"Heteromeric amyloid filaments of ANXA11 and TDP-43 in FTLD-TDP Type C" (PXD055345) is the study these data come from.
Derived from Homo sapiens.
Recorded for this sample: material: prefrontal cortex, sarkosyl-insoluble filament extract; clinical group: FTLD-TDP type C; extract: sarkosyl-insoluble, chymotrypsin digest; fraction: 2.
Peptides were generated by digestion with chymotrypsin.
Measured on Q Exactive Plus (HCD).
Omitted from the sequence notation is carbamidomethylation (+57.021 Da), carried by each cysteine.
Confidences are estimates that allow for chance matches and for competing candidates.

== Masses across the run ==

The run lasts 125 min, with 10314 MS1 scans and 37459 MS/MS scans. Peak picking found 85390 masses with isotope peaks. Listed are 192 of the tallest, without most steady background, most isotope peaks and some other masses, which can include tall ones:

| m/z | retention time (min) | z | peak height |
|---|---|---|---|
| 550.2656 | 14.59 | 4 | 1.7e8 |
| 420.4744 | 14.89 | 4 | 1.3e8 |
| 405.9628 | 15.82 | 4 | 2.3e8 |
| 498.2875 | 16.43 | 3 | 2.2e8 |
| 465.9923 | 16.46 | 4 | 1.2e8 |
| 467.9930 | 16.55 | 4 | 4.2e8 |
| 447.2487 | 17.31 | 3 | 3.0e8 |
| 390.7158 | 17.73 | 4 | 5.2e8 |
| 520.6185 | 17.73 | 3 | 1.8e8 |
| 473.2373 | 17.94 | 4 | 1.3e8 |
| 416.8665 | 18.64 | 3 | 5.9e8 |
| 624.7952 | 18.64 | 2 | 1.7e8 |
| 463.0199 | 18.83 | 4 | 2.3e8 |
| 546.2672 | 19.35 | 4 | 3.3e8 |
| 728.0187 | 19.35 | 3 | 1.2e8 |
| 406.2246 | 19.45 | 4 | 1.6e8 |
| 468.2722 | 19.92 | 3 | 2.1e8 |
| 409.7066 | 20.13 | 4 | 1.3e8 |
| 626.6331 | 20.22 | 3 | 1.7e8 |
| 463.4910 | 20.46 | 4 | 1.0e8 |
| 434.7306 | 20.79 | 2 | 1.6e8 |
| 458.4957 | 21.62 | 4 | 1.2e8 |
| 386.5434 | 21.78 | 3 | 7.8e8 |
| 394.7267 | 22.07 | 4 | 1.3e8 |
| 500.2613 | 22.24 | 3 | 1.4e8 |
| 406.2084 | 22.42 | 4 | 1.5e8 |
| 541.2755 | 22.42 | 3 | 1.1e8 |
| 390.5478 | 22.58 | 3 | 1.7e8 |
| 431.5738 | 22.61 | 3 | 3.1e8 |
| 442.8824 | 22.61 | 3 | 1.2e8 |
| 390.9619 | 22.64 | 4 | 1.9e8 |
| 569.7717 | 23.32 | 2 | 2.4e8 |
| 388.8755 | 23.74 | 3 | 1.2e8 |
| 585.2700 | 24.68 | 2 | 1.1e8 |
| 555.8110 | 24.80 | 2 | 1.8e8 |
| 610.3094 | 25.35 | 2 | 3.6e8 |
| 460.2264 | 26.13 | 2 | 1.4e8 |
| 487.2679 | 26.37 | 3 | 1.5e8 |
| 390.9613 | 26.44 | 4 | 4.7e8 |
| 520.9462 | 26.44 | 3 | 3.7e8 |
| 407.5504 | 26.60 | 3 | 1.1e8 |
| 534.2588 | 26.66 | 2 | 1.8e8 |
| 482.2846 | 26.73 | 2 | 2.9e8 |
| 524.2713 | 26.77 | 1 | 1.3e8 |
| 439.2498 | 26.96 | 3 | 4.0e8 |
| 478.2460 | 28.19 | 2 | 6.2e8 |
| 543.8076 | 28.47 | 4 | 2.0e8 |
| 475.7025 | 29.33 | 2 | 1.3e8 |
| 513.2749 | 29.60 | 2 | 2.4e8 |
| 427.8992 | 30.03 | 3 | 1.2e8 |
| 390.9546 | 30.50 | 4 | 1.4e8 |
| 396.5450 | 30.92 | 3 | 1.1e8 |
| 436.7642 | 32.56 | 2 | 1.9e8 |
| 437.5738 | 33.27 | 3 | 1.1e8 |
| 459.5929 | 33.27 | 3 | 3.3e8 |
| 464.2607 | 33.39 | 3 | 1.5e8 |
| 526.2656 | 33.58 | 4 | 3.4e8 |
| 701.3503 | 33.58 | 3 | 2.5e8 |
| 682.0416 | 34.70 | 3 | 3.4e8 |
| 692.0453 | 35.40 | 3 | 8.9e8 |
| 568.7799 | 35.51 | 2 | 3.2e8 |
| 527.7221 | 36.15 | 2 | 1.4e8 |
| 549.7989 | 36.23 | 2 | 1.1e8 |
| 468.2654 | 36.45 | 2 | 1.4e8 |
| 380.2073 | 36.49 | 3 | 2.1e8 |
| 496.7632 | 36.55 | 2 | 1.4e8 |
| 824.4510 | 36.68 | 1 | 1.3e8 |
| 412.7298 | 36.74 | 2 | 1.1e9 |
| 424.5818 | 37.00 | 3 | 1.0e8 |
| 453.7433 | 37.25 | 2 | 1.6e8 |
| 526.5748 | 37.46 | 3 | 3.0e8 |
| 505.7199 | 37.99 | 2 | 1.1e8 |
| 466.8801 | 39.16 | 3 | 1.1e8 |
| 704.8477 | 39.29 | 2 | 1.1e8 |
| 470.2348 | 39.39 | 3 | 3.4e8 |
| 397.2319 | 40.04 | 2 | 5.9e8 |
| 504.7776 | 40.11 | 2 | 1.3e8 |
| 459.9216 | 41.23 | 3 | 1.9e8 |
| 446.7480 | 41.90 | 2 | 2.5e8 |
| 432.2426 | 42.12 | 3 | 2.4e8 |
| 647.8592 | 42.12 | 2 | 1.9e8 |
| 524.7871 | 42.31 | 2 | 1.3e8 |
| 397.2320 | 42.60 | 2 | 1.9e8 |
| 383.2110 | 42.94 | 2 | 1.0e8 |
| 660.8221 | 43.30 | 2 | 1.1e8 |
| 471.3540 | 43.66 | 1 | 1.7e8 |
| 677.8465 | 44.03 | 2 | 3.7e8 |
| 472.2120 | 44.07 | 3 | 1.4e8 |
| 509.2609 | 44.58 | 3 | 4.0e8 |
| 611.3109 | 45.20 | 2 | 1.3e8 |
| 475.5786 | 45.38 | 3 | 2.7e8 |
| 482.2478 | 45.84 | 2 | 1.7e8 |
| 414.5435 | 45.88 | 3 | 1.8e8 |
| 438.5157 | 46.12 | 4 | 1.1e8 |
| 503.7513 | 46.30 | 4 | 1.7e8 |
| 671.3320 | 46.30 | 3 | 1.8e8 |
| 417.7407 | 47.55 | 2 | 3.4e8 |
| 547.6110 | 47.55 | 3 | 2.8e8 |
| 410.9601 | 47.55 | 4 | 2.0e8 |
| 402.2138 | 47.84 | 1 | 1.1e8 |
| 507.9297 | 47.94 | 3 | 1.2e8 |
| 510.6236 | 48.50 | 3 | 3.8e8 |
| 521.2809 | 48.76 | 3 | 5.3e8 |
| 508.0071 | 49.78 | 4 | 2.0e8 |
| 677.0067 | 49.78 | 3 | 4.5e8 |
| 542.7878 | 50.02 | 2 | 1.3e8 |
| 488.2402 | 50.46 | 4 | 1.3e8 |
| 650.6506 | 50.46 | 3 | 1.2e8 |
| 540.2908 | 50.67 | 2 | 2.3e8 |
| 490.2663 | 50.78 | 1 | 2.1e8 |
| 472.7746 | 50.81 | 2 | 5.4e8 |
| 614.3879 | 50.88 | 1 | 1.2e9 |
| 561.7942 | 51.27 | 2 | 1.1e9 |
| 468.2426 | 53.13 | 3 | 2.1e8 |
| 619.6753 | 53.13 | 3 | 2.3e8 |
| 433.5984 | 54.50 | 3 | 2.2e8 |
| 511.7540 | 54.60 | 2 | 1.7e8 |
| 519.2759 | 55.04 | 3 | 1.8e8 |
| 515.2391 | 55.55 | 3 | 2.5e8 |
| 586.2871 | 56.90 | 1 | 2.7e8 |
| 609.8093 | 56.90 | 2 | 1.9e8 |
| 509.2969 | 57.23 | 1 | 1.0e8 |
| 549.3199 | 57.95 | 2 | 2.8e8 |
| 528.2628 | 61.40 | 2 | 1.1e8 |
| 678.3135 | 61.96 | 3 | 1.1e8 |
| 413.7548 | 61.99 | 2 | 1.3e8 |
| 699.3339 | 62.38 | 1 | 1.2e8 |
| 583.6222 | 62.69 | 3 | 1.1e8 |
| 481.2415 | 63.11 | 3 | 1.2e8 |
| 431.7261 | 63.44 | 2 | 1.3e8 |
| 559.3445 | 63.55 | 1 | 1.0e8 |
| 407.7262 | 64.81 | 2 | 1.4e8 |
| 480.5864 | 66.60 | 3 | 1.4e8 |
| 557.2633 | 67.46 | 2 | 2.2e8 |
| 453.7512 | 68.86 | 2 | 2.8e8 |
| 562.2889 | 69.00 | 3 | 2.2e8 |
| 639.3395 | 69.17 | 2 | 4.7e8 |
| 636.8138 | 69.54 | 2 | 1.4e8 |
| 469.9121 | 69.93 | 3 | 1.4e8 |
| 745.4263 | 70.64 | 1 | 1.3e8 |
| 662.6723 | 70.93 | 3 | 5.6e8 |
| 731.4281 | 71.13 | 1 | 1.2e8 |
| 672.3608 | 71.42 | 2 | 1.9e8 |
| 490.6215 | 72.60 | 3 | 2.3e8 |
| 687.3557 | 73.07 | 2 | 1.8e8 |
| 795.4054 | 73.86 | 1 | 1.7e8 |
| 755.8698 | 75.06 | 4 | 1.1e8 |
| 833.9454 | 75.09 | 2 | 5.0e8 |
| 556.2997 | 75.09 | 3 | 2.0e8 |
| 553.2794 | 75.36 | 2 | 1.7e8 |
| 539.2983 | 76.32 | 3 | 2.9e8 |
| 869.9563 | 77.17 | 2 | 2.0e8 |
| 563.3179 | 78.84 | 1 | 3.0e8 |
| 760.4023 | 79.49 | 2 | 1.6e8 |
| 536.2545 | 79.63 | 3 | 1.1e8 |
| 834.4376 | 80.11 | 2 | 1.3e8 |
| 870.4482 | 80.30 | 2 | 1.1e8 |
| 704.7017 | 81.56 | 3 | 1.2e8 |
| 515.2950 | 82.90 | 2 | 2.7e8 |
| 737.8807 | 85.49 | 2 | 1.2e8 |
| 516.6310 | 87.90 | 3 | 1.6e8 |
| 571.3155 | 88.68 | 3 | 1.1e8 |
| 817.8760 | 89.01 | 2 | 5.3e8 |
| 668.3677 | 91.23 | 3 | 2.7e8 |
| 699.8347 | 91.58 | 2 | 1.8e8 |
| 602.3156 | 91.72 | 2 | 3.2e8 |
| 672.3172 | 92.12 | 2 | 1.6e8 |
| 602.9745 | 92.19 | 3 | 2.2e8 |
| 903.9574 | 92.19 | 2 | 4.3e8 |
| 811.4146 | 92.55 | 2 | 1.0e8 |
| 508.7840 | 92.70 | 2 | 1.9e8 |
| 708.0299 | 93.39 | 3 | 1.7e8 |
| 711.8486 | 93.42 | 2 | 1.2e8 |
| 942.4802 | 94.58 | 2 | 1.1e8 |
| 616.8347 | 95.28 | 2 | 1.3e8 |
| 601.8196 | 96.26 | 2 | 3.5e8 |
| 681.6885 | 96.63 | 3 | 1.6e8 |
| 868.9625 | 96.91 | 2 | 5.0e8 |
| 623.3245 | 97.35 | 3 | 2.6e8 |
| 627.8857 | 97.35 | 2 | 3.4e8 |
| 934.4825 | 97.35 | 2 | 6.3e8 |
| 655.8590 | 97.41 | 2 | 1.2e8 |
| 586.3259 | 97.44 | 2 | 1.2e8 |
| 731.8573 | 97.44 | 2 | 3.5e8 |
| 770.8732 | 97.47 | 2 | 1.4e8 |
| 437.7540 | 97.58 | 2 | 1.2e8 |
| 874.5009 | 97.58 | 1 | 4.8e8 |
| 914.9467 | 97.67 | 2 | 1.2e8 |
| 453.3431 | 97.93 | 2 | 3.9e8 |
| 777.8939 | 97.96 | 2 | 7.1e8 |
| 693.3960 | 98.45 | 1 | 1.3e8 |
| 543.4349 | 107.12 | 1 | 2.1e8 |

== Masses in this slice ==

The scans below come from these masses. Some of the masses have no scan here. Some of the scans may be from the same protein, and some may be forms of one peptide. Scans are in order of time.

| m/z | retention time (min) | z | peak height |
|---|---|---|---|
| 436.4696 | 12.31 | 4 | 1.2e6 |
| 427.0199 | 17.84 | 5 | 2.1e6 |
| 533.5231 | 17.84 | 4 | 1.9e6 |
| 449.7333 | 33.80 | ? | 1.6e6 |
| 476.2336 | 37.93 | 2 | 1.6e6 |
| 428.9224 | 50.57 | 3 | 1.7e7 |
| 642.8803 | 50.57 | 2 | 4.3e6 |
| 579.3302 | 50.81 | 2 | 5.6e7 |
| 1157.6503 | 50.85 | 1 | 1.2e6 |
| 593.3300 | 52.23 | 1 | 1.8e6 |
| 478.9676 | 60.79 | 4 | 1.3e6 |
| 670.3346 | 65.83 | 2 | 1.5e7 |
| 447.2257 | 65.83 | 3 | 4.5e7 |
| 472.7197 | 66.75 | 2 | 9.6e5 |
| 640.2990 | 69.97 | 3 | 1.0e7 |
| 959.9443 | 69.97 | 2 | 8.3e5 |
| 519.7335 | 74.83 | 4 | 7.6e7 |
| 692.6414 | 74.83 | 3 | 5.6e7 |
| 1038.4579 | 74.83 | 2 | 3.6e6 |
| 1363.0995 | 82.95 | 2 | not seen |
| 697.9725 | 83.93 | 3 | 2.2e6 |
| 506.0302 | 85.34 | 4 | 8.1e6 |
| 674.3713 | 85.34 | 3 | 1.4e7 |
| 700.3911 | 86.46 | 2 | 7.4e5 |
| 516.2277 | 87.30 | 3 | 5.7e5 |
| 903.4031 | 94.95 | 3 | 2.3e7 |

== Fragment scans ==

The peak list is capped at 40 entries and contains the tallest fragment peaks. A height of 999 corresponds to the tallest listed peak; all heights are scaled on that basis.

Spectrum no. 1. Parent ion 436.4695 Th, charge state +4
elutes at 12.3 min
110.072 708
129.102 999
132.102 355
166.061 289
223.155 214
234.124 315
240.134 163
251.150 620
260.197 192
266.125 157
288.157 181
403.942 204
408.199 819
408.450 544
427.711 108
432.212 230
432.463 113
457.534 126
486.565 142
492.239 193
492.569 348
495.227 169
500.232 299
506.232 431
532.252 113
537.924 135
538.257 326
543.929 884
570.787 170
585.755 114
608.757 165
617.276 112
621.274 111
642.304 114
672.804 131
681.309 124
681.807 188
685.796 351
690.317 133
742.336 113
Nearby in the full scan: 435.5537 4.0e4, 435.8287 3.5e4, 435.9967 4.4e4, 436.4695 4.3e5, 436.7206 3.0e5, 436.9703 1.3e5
Assignments: 110.072 = imm H | 132.102 = y1 | 223.155 = a2 | 251.150 = b2 | 260.197 = y2 | 408.199 = y13^4+ | 408.450 = y13^4+ isotope | 432.212 = precursor-NH3^4+ | 432.463 = precursor-NH3^4+ isotope | 495.227 = b12^3+ | 537.924 = b13^3+ | 543.929 = y13^3+ | 570.787 = y9^2+ | 642.304 = b10^2+ | 742.336 = b12^2+
Match: LHQSHEEREHAEKL (high)
Source protein: Ferritin heavy chain (FTH1, P02794)

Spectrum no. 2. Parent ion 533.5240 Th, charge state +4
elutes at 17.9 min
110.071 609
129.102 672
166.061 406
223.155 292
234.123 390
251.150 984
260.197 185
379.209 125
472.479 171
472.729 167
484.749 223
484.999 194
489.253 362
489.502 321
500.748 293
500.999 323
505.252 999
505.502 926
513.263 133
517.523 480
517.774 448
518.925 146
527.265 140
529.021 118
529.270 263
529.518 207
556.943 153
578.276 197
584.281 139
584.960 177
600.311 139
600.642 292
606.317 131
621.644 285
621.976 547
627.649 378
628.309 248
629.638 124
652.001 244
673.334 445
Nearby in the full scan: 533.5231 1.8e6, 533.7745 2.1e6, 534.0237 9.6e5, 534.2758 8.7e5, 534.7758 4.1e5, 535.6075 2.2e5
Compared with scan 1, the neutral mass is about 388.22 Da heavier. Recurring here: that scan's b2 and y2. Moved by the same mass, divided by the ion's charge: that scan's y13^3+ to 673.334 (y16^3+ here), y13^4+ to 505.252 (y16^4+ here).
Assignments: 110.071 = imm H | 223.155 = a2 | 251.150 = b2 | 260.197 = y2 | 379.209 = b3 | 505.252 = y16^4+ | 505.502 = y16^4+ isotope | 517.523 = precursor-CH4SO^4+ | 517.774 = precursor-CH4SO^4+ isotope | 529.021 = precursor-H2O^4+ | 529.270 = precursor-NH3^4+ | 529.518 = precursor-NH3^4+ isotope | 584.960 = y14^3+ | 627.649 = y15^3+ | 673.334 = y16^3+
Match: LHQSHEEREHAEKLM[Oxidation]KL (high)
Source protein: Ferritin heavy chain (FTH1, P02794)

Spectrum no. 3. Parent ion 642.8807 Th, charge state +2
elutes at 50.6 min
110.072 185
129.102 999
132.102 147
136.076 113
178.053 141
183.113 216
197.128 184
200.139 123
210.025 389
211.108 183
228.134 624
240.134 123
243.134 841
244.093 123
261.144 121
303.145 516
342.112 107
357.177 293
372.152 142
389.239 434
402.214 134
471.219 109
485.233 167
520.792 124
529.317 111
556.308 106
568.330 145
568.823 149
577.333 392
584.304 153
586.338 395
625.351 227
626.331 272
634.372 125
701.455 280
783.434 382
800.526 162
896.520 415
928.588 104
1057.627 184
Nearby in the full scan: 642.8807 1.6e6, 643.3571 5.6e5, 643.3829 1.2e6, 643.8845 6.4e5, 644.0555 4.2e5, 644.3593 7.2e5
Assignments: 132.102 = y1 | 200.139 = a2 | 211.108 = b2-NH3 | 228.134 = b2 | 243.134 = y2-H2O | 244.093 = NE internal | 261.144 = y2 | 357.177 = b3 | 372.152 = NEQ internal | 389.239 = y3 | 471.219 = NEQV internal | 485.233 = b4 | 529.317 = y9^2+ | 556.308 = a5 | 568.330 = b10-H2O^2+ | 568.823 = b10-NH3^2+ | 577.333 = b10^2+ | 584.304 = b5 | 586.338 = y10^2+ | 634.372 = precursor-NH3^2+ | 701.455 = y6 | 783.434 = b7 | 800.526 = y7 | 896.520 = b8 | 928.588 = y8 | 1057.627 = y9
Match: LNEQVKAIKEL (very high)
Source protein: Ferritin heavy chain (FTH1, P02794)

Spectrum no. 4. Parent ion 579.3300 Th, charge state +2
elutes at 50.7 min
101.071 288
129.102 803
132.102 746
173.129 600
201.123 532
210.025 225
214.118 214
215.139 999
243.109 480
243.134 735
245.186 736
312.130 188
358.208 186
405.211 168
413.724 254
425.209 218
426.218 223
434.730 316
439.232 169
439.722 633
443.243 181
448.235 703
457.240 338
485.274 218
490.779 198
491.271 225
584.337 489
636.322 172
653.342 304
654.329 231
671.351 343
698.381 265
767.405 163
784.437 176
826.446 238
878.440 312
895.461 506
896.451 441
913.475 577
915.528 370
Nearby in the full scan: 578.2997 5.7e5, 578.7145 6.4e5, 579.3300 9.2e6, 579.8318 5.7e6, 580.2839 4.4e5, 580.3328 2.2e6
Assignments: 101.071 = imm Q | 132.102 = y1 | 173.129 = SL-CO internal | 201.123 = SL internal | 214.118 = NV internal | 215.139 = a2 | 243.109 = NQ internal | 243.134 = b2 | 245.186 = y2 | 405.211 = b7-NH3^2+ | 413.724 = b7^2+ | 448.235 = b8-H2O^2+ | 457.240 = b8^2+ | 485.274 = b4 | 584.337 = b5 | 698.381 = b6 | 826.446 = b7 | 895.461 = b8-H2O | 896.451 = b8-NH3 | 913.475 = b8 | 915.528 = y8
Match: LEKNVNQSLL (very high)
Source protein: Ferritin heavy chain (FTH1, P02794) (or a close relative)

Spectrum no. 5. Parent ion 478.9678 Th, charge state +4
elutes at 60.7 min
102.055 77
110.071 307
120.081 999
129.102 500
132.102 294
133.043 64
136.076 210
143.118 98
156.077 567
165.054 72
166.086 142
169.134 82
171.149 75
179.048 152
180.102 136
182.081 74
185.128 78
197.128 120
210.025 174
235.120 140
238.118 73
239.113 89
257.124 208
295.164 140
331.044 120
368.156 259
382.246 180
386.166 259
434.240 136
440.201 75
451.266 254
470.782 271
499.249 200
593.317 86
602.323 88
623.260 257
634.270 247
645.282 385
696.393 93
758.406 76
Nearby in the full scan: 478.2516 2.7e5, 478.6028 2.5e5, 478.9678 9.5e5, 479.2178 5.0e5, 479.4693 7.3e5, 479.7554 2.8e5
Assignments: 102.055 = imm E | 110.071 = imm H | 120.081 = imm F | 133.043 = imm C(cam) | 156.077 = y1 | 235.120 = PH internal | 239.113 = y2-H2O | 257.124 = y2 | 368.156 = y3-H2O | 386.166 = y3 | 440.201 = b8^2+ | 499.249 = y4 | 623.260 = PHLCD internal | 634.270 = b11^2+ | 645.282 = b6
Match: ATDKNDPHLCDFIETH (high)
Source protein: Ferritin heavy chain (FTH1, P02794)

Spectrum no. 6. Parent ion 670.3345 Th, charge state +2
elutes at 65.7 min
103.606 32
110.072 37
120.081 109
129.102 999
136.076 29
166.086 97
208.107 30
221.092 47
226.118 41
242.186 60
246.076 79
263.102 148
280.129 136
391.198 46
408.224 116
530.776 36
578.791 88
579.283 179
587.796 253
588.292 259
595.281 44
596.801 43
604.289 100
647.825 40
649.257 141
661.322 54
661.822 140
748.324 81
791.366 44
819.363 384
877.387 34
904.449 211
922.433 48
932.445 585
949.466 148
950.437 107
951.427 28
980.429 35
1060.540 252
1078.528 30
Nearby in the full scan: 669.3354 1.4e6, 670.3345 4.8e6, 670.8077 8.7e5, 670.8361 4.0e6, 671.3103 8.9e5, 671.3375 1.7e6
Assignments: 120.081 = imm F | 166.086 = y1 | 242.186 = LK internal | 263.102 = b2 | 280.129 = y2 | 391.198 = y3-NH3 | 408.224 = y3 | 530.776 = b9^2+ | 578.791 = b10-H2O^2+ | 579.283 = b10-NH3^2+ | 587.796 = b10^2+ | 588.292 = y10-NH3^2+ | 596.801 = y10^2+ | 649.257 = b5 | 661.822 = precursor-NH3^2+ | 748.324 = b6 | 791.366 = a7 | 819.363 = b7 | 904.449 = a8 | 932.445 = b8 | 1060.540 = b9
Match: FDRDDVALKNF (very high)
Source protein: Ferritin heavy chain (FTH1, P02794)

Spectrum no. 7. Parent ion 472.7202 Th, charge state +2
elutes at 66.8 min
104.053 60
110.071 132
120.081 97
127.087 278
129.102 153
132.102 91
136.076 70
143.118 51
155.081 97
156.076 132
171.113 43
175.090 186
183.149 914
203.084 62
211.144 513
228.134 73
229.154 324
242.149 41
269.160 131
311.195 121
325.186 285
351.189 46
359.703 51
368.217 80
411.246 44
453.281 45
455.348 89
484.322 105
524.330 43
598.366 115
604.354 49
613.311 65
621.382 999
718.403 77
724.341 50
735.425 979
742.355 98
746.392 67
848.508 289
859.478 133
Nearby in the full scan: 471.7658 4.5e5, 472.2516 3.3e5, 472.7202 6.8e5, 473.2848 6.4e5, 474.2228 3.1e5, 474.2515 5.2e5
Assignments: 104.053 = imm M | 110.071 = imm H | 132.102 = y1 | 175.090 = a2 | 203.084 = b2 | 269.160 = y2 | 453.281 = y4 | 613.311 = y5 | 724.341 = y6-H2O | 742.355 = y6
Match: AMECALHL (high)
Source protein: Ferritin heavy chain (FTH1, P02794)

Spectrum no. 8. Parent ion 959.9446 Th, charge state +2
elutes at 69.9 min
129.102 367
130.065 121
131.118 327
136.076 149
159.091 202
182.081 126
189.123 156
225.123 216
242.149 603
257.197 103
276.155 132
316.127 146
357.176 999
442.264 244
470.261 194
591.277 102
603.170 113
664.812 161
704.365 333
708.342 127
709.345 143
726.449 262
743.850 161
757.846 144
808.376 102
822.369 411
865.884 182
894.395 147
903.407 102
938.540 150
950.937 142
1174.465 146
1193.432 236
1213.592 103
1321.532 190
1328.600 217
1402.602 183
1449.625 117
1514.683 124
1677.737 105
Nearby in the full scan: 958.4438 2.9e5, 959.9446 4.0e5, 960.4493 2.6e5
Assignments: 159.091 = imm W | 189.123 = y2 | 225.123 = b2-NH3 | 242.149 = b2 | 257.197 = KK internal | 276.155 = y3 | 316.127 = WE internal | 357.176 = b3 | 442.264 = a4 | 470.261 = b4 | 591.277 = y5 | 603.170 = PDCDD internal | 664.812 = b11^2+ | 726.449 = b6 | 757.846 = b12^2+ | 822.369 = b13^2+ | 865.884 = b14^2+ | 894.395 = b15^2+ | 903.407 = y15^2+ | 938.540 = b8 | 950.937 = precursor-H2O^2+ | 1193.432 = y10 | 1213.592 = b10 | 1321.532 = y11 | 1328.600 = b11 | 1449.625 = y12 | 1514.683 = b12 | 1677.737 = y14
Match: LQDIKKPDCDDWESGL (very high)
Source protein: Ferritin heavy chain (FTH1, P02794)

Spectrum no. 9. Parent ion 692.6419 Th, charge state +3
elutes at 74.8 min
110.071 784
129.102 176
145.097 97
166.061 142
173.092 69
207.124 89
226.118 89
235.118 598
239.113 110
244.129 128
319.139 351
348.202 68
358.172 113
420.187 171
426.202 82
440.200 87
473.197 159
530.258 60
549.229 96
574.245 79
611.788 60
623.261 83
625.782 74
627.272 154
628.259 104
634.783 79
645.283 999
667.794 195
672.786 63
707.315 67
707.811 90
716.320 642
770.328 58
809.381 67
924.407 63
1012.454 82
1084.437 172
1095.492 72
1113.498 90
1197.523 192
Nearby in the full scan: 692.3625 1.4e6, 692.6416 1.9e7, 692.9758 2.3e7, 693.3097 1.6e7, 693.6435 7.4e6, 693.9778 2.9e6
Against scan 5, this peptide measures about 163.06 Da heavier. Recurring here: that scan's b6 and b8^2+. Shifted by that mass: that scan's y1 to 319.139 (y2 here), y2 to 420.187 (y3 here), y3 to 549.229 (y4 here).
Assignments: 110.071 = imm H | 145.097 = a2 | 173.092 = b2 | 207.124 = PH-CO internal | 235.118 = PH internal | 239.113 = TH internal | 244.129 = DK internal | 319.139 = y2 | 348.202 = PHL internal | 358.172 = DKN internal | 420.187 = y3 | 440.200 = b8^2+ | 473.197 = DKND internal | 530.258 = b5 | 549.229 = y4 | 623.261 = PHLCD internal | 627.272 = b6-H2O | 628.259 = b6-NH3 | 645.283 = b6 | 667.794 = y10^2+ | 707.315 = y11-H2O^2+ | 707.811 = b12^2+ | 716.320 = y11^2+ | 770.328 = PHLCDF internal | 809.381 = y6 | 924.407 = y7 | 1084.437 = y8 | 1197.523 = y9
Match: ATDKNDPHLCDFIETHY (very high)
Source protein: Ferritin heavy chain (FTH1, P02794)

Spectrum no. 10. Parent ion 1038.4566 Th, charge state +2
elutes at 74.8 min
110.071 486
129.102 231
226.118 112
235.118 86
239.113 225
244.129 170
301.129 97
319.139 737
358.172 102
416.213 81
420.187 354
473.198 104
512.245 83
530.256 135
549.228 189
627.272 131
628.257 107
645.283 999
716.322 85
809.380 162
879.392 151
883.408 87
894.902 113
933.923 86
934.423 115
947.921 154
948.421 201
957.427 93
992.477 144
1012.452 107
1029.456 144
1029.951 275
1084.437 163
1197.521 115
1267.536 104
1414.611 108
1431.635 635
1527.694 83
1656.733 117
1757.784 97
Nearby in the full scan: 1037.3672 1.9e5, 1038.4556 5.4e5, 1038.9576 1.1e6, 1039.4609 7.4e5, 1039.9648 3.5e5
The same neutral mass as scan 9, at another charge and at about the same time. The peaks in common include that scan's b6, y2, y3, y4, y6, y8, y9 and y11^2+.
Assignments: 110.071 = imm H | 235.118 = PH internal | 239.113 = TH internal | 244.129 = DK internal | 301.129 = y2-H2O | 319.139 = y2 | 358.172 = DKN internal | 416.213 = b4 | 420.187 = y3 | 473.198 = DKND internal | 512.245 = b5-H2O | 530.256 = b5 | 549.228 = y4 | 627.272 = b6-H2O | 628.257 = b6-NH3 | 645.283 = b6 | 716.322 = y11^2+ | 809.380 = y6 | 879.392 = b8 | 894.902 = y14^2+ | 947.921 = b16^2+ | 948.421 = b16^2+ isotope | 992.477 = b9 | 1029.456 = precursor-H2O^2+ | 1029.951 = precursor-NH3^2+ | 1084.437 = y8 | 1197.521 = y9 | 1267.536 = b11 | 1414.611 = b12 | 1431.635 = y11 | 1527.694 = b13 | 1656.733 = b14 | 1757.784 = b15
Match: ATDKNDPHLCDFIETHY (very high)
Source protein: Ferritin heavy chain (FTH1, P02794)

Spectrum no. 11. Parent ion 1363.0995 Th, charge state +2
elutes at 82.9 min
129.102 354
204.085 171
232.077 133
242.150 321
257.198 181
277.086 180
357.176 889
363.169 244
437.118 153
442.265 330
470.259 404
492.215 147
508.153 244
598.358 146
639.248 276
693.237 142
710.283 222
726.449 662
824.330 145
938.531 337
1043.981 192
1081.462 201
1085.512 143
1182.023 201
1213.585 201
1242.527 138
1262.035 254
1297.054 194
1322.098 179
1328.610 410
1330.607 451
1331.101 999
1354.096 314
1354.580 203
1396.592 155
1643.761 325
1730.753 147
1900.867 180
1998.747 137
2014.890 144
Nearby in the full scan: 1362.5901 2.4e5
Assignments: 232.077 = CA internal | 242.150 = b2 | 257.198 = KK internal | 277.086 = M[Oxidation]E internal | 357.176 = b3 | 363.169 = y3 | 437.118 = M[Oxidation]EC internal | 442.265 = a4 | 470.259 = b4 | 492.215 = y4 | 508.153 = AM[Oxidation]EC internal | 598.358 = b5 | 639.248 = y5 | 710.283 = y6 | 726.449 = b6 | 824.330 = y7 | 938.531 = b8 | 1081.462 = y10 | 1213.585 = b10 | 1297.054 = b22^2+ | 1328.610 = b11 | 1330.607 = precursor-CH4SO^2+ | 1331.101 = precursor-CH4SO^2+ isotope | 1354.096 = precursor-NH3^2+ | 1396.592 = y12 | 1730.753 = b14 | 1900.867 = b16 | 1998.747 = y17 | 2014.890 = b17
Match: LQDIKKPDCDDWESGLNAM[Oxidation]ECAL with an M+1 precursor (very high)
Source protein: Ferritin heavy chain (FTH1, P02794)

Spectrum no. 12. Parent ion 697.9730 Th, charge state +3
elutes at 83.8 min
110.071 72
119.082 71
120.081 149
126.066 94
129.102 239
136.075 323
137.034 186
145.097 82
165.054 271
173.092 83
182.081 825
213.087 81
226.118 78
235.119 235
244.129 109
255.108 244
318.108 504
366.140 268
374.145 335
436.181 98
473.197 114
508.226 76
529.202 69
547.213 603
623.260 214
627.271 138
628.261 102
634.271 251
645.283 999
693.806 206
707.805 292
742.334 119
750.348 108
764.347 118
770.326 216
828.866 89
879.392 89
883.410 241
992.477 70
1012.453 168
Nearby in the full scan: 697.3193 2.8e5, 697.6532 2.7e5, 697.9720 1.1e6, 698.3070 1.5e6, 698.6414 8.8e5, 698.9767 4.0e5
Compared with scan 9, this peptide measures about 15.99 Da heavier. Shared peaks include scan 9's b2, b6 and b12^2+. Shifted by that mass: that scan's y3 to 436.181.
Assignments: 110.071 = imm H | 120.081 = imm F | 136.075 = imm Y | 145.097 = a2 | 173.092 = b2 | 182.081 = y1 | 213.087 = DP internal | 235.119 = PH internal | 244.129 = DK internal | 255.108 = TH[Oxidation] internal | 436.181 = y3 | 473.197 = DKND internal | 547.213 = y4-H2O | 623.260 = PHLCD internal | 627.271 = b6-H2O | 628.261 = b6-NH3 | 634.271 = b11^2+ | 645.283 = b6 | 707.805 = b12^2+ | 742.334 = b7 | 764.347 = b13^2+ | 770.326 = PHLCDF internal | 828.866 = b14^2+ | 879.392 = b8 | 992.477 = b9
Match: ATDKNDPHLCDFIETH[Oxidation]Y (moderate)
Source protein: Ferritin heavy chain (FTH1, P02794), if the peptide is right

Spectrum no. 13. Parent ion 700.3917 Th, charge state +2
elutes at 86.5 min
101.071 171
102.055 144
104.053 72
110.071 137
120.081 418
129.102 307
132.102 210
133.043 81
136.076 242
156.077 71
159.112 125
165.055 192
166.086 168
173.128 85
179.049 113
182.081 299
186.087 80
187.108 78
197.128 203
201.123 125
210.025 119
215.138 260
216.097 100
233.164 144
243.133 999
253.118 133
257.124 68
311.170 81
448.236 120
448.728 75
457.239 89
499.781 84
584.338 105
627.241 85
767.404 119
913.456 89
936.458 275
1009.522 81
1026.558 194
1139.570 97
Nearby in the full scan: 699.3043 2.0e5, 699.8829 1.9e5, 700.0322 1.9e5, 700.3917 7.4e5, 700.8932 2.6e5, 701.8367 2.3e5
Relative to scan 4, this peptide measures about 242.12 Da heavier. Shared peaks include scan 4's b2, b5, b8^2+ and y1.
Assignments: 101.071 = imm Q | 102.055 = imm E | 132.102 = y1 | 215.138 = a2 | 243.133 = b2 | 448.236 = b8-H2O^2+ | 448.728 = b8-NH3^2+ | 457.239 = b8^2+ | 584.338 = b5 | 1009.522 = b9-NH3 | 1026.558 = b9
Match: LEKNVNQSLLEL (high)
Source protein: Ferritin heavy chain (FTH1, P02794) (or a close relative)

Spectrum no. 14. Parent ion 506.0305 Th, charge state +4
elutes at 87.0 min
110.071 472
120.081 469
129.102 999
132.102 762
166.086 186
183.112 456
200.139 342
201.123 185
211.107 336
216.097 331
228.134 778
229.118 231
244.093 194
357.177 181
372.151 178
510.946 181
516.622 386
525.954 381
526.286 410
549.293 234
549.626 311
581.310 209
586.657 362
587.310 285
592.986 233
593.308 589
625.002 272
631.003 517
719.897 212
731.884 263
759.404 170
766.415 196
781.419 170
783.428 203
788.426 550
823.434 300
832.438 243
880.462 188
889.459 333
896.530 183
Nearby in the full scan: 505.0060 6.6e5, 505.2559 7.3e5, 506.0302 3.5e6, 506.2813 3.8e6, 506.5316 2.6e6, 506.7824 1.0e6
Compared with scan 3, this peptide measures about 736.35 Da heavier. The peaks in common include scan 3's b2, b3, b7 and y1.
Assignments: 110.071 = imm H | 132.102 = y1 | 200.139 = a2 | 211.107 = b2-NH3 | 228.134 = b2 | 229.118 = y2-NH3 | 357.177 = b3 | 372.151 = NEQ internal | 525.954 = b14^3+ | 526.286 = b14^3+ isotope | 719.897 = b13^2+ | 766.415 = b7-NH3 | 783.428 = b7 | 788.426 = b14^2+
Match: LNEQVKAIKELGDHVTNL (high)
Source protein: Ferritin heavy chain (FTH1, P02794)

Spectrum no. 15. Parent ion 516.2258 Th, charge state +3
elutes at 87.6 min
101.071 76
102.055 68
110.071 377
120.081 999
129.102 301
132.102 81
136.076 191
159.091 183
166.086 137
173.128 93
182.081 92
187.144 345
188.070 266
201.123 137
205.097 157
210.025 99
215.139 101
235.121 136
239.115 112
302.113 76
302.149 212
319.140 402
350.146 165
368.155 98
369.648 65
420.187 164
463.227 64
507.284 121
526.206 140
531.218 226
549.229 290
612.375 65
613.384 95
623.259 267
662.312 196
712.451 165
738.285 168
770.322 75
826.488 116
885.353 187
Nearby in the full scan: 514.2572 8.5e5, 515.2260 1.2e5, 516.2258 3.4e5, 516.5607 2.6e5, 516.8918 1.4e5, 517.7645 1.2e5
Against scan 10, the neutral mass is about 529.24 Da lighter. Recurring here: that scan's y2, y3 and y4. Shifted by that mass: scan 10's b8 to 350.146 (b3 here), b9 to 463.227 (b4 here), b11 to 738.285 (b6 here), b12 to 885.353 (b7 here).
Assignments: 102.055 = imm E | 110.071 = imm H | 120.081 = imm F | 136.076 = imm Y | 182.081 = y1 | 235.121 = PH internal | 239.115 = TH internal | 319.140 = y2 | 350.146 = b3 | 368.155 = ETH internal | 369.648 = b6^2+ | 420.187 = y3 | 463.227 = b4 | 526.206 = HLCD internal | 531.218 = y4-H2O | 549.229 = y4 | 623.259 = b5 | 662.312 = y5 | 738.285 = b6 | 770.322 = PHLCDF internal | 885.353 = b7
Match: DPHLCDFIETHY (very high)
Source protein: Ferritin heavy chain (FTH1, P02794)

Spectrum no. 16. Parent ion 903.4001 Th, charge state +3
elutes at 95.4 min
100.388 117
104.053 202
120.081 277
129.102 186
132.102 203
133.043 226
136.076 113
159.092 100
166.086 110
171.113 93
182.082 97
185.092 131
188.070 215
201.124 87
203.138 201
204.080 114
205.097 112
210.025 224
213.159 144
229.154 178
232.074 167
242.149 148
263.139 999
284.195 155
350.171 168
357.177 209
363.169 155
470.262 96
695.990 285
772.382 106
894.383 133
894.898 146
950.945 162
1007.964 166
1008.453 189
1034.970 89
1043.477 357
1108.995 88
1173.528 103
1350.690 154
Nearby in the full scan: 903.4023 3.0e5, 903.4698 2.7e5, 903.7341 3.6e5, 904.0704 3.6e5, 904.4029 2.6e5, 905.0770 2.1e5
Compared with scan 8, this peptide measures about 789.30 Da heavier. Shared peaks include scan 8's b2, b3, b4 and b15^2+.
Assignments: 104.053 = imm M | 132.102 = y1 | 133.043 = imm C(cam) | 159.092 = imm W | 203.138 = y2 | 242.149 = b2 | 357.177 = b3 | 363.169 = y3 | 470.262 = b4 | 894.383 = b15^2+ | 950.945 = b16^2+ | 1007.964 = b17^2+ | 1034.970 = b18-NH3^2+ | 1043.477 = b18^2+ | 1108.995 = b19^2+ | 1173.528 = b20^2+
Match: LQDIKKPDCDDWESGLNAMECAL (very high)
Source protein: Ferritin heavy chain (FTH1, P02794)

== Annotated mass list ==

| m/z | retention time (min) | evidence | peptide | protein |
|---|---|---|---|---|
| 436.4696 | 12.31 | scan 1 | LHQSHEEREHAEKL | FTH1 |
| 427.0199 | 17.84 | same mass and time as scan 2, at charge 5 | LHQSHEEREHAEKLM[Oxidation]KL | FTH1 |
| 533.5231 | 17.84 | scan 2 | LHQSHEEREHAEKLM[Oxidation]KL | FTH1 |
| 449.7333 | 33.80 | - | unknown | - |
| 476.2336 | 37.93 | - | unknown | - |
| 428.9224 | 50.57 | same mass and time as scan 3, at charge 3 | LNEQVKAIKEL | FTH1 |
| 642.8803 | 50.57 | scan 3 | LNEQVKAIKEL | FTH1 |
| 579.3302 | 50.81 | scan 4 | LEKNVNQSLL | FTH1 (or a close relative) |
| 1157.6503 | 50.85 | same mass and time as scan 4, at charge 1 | LEKNVNQSLL | FTH1 (or a close relative) |
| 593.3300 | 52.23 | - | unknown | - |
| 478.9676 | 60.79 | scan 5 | ATDKNDPHLCDFIETH | FTH1 |
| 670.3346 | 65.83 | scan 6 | FDRDDVALKNF | FTH1 |
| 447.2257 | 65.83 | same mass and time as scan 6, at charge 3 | FDRDDVALKNF | FTH1 |
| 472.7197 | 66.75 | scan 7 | AMECALHL | FTH1 |
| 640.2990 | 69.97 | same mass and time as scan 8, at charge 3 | LQDIKKPDCDDWESGL | FTH1 |
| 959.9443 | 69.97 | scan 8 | LQDIKKPDCDDWESGL | FTH1 |
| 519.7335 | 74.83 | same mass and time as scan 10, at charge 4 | ATDKNDPHLCDFIETHY | FTH1 |
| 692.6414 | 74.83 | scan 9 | ATDKNDPHLCDFIETHY | FTH1 |
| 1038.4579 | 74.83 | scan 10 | ATDKNDPHLCDFIETHY | FTH1 |
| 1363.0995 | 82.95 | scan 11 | LQDIKKPDCDDWESGLNAM[Oxidation]ECAL with an M+1 precursor | FTH1 |
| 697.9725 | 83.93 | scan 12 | ATDKNDPHLCDFIETH[Oxidation]Y (uncertain) | FTH1, if the peptide is right |
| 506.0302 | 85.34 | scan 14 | LNEQVKAIKELGDHVTNL | FTH1 |
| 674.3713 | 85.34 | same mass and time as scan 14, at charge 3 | LNEQVKAIKELGDHVTNL | FTH1 |
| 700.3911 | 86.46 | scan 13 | LEKNVNQSLLEL | FTH1 (or a close relative) |
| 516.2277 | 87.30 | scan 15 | DPHLCDFIETHY | FTH1 |
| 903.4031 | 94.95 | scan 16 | LQDIKKPDCDDWESGLNAMECAL | FTH1 |

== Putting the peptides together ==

- Scans 1, 2, 3, 4, 5, 6, 7, 8, 9, 10, 11, 13, 14, 15 and 16: 13 peptides of Ferritin heavy chain (FTH1, P02794). These scans cover residues 42-52, 57-73, 83-118 and 122-156 of its 183 residues. 2 of the peptides could also come from a close relative. Scan 12 may belong here too.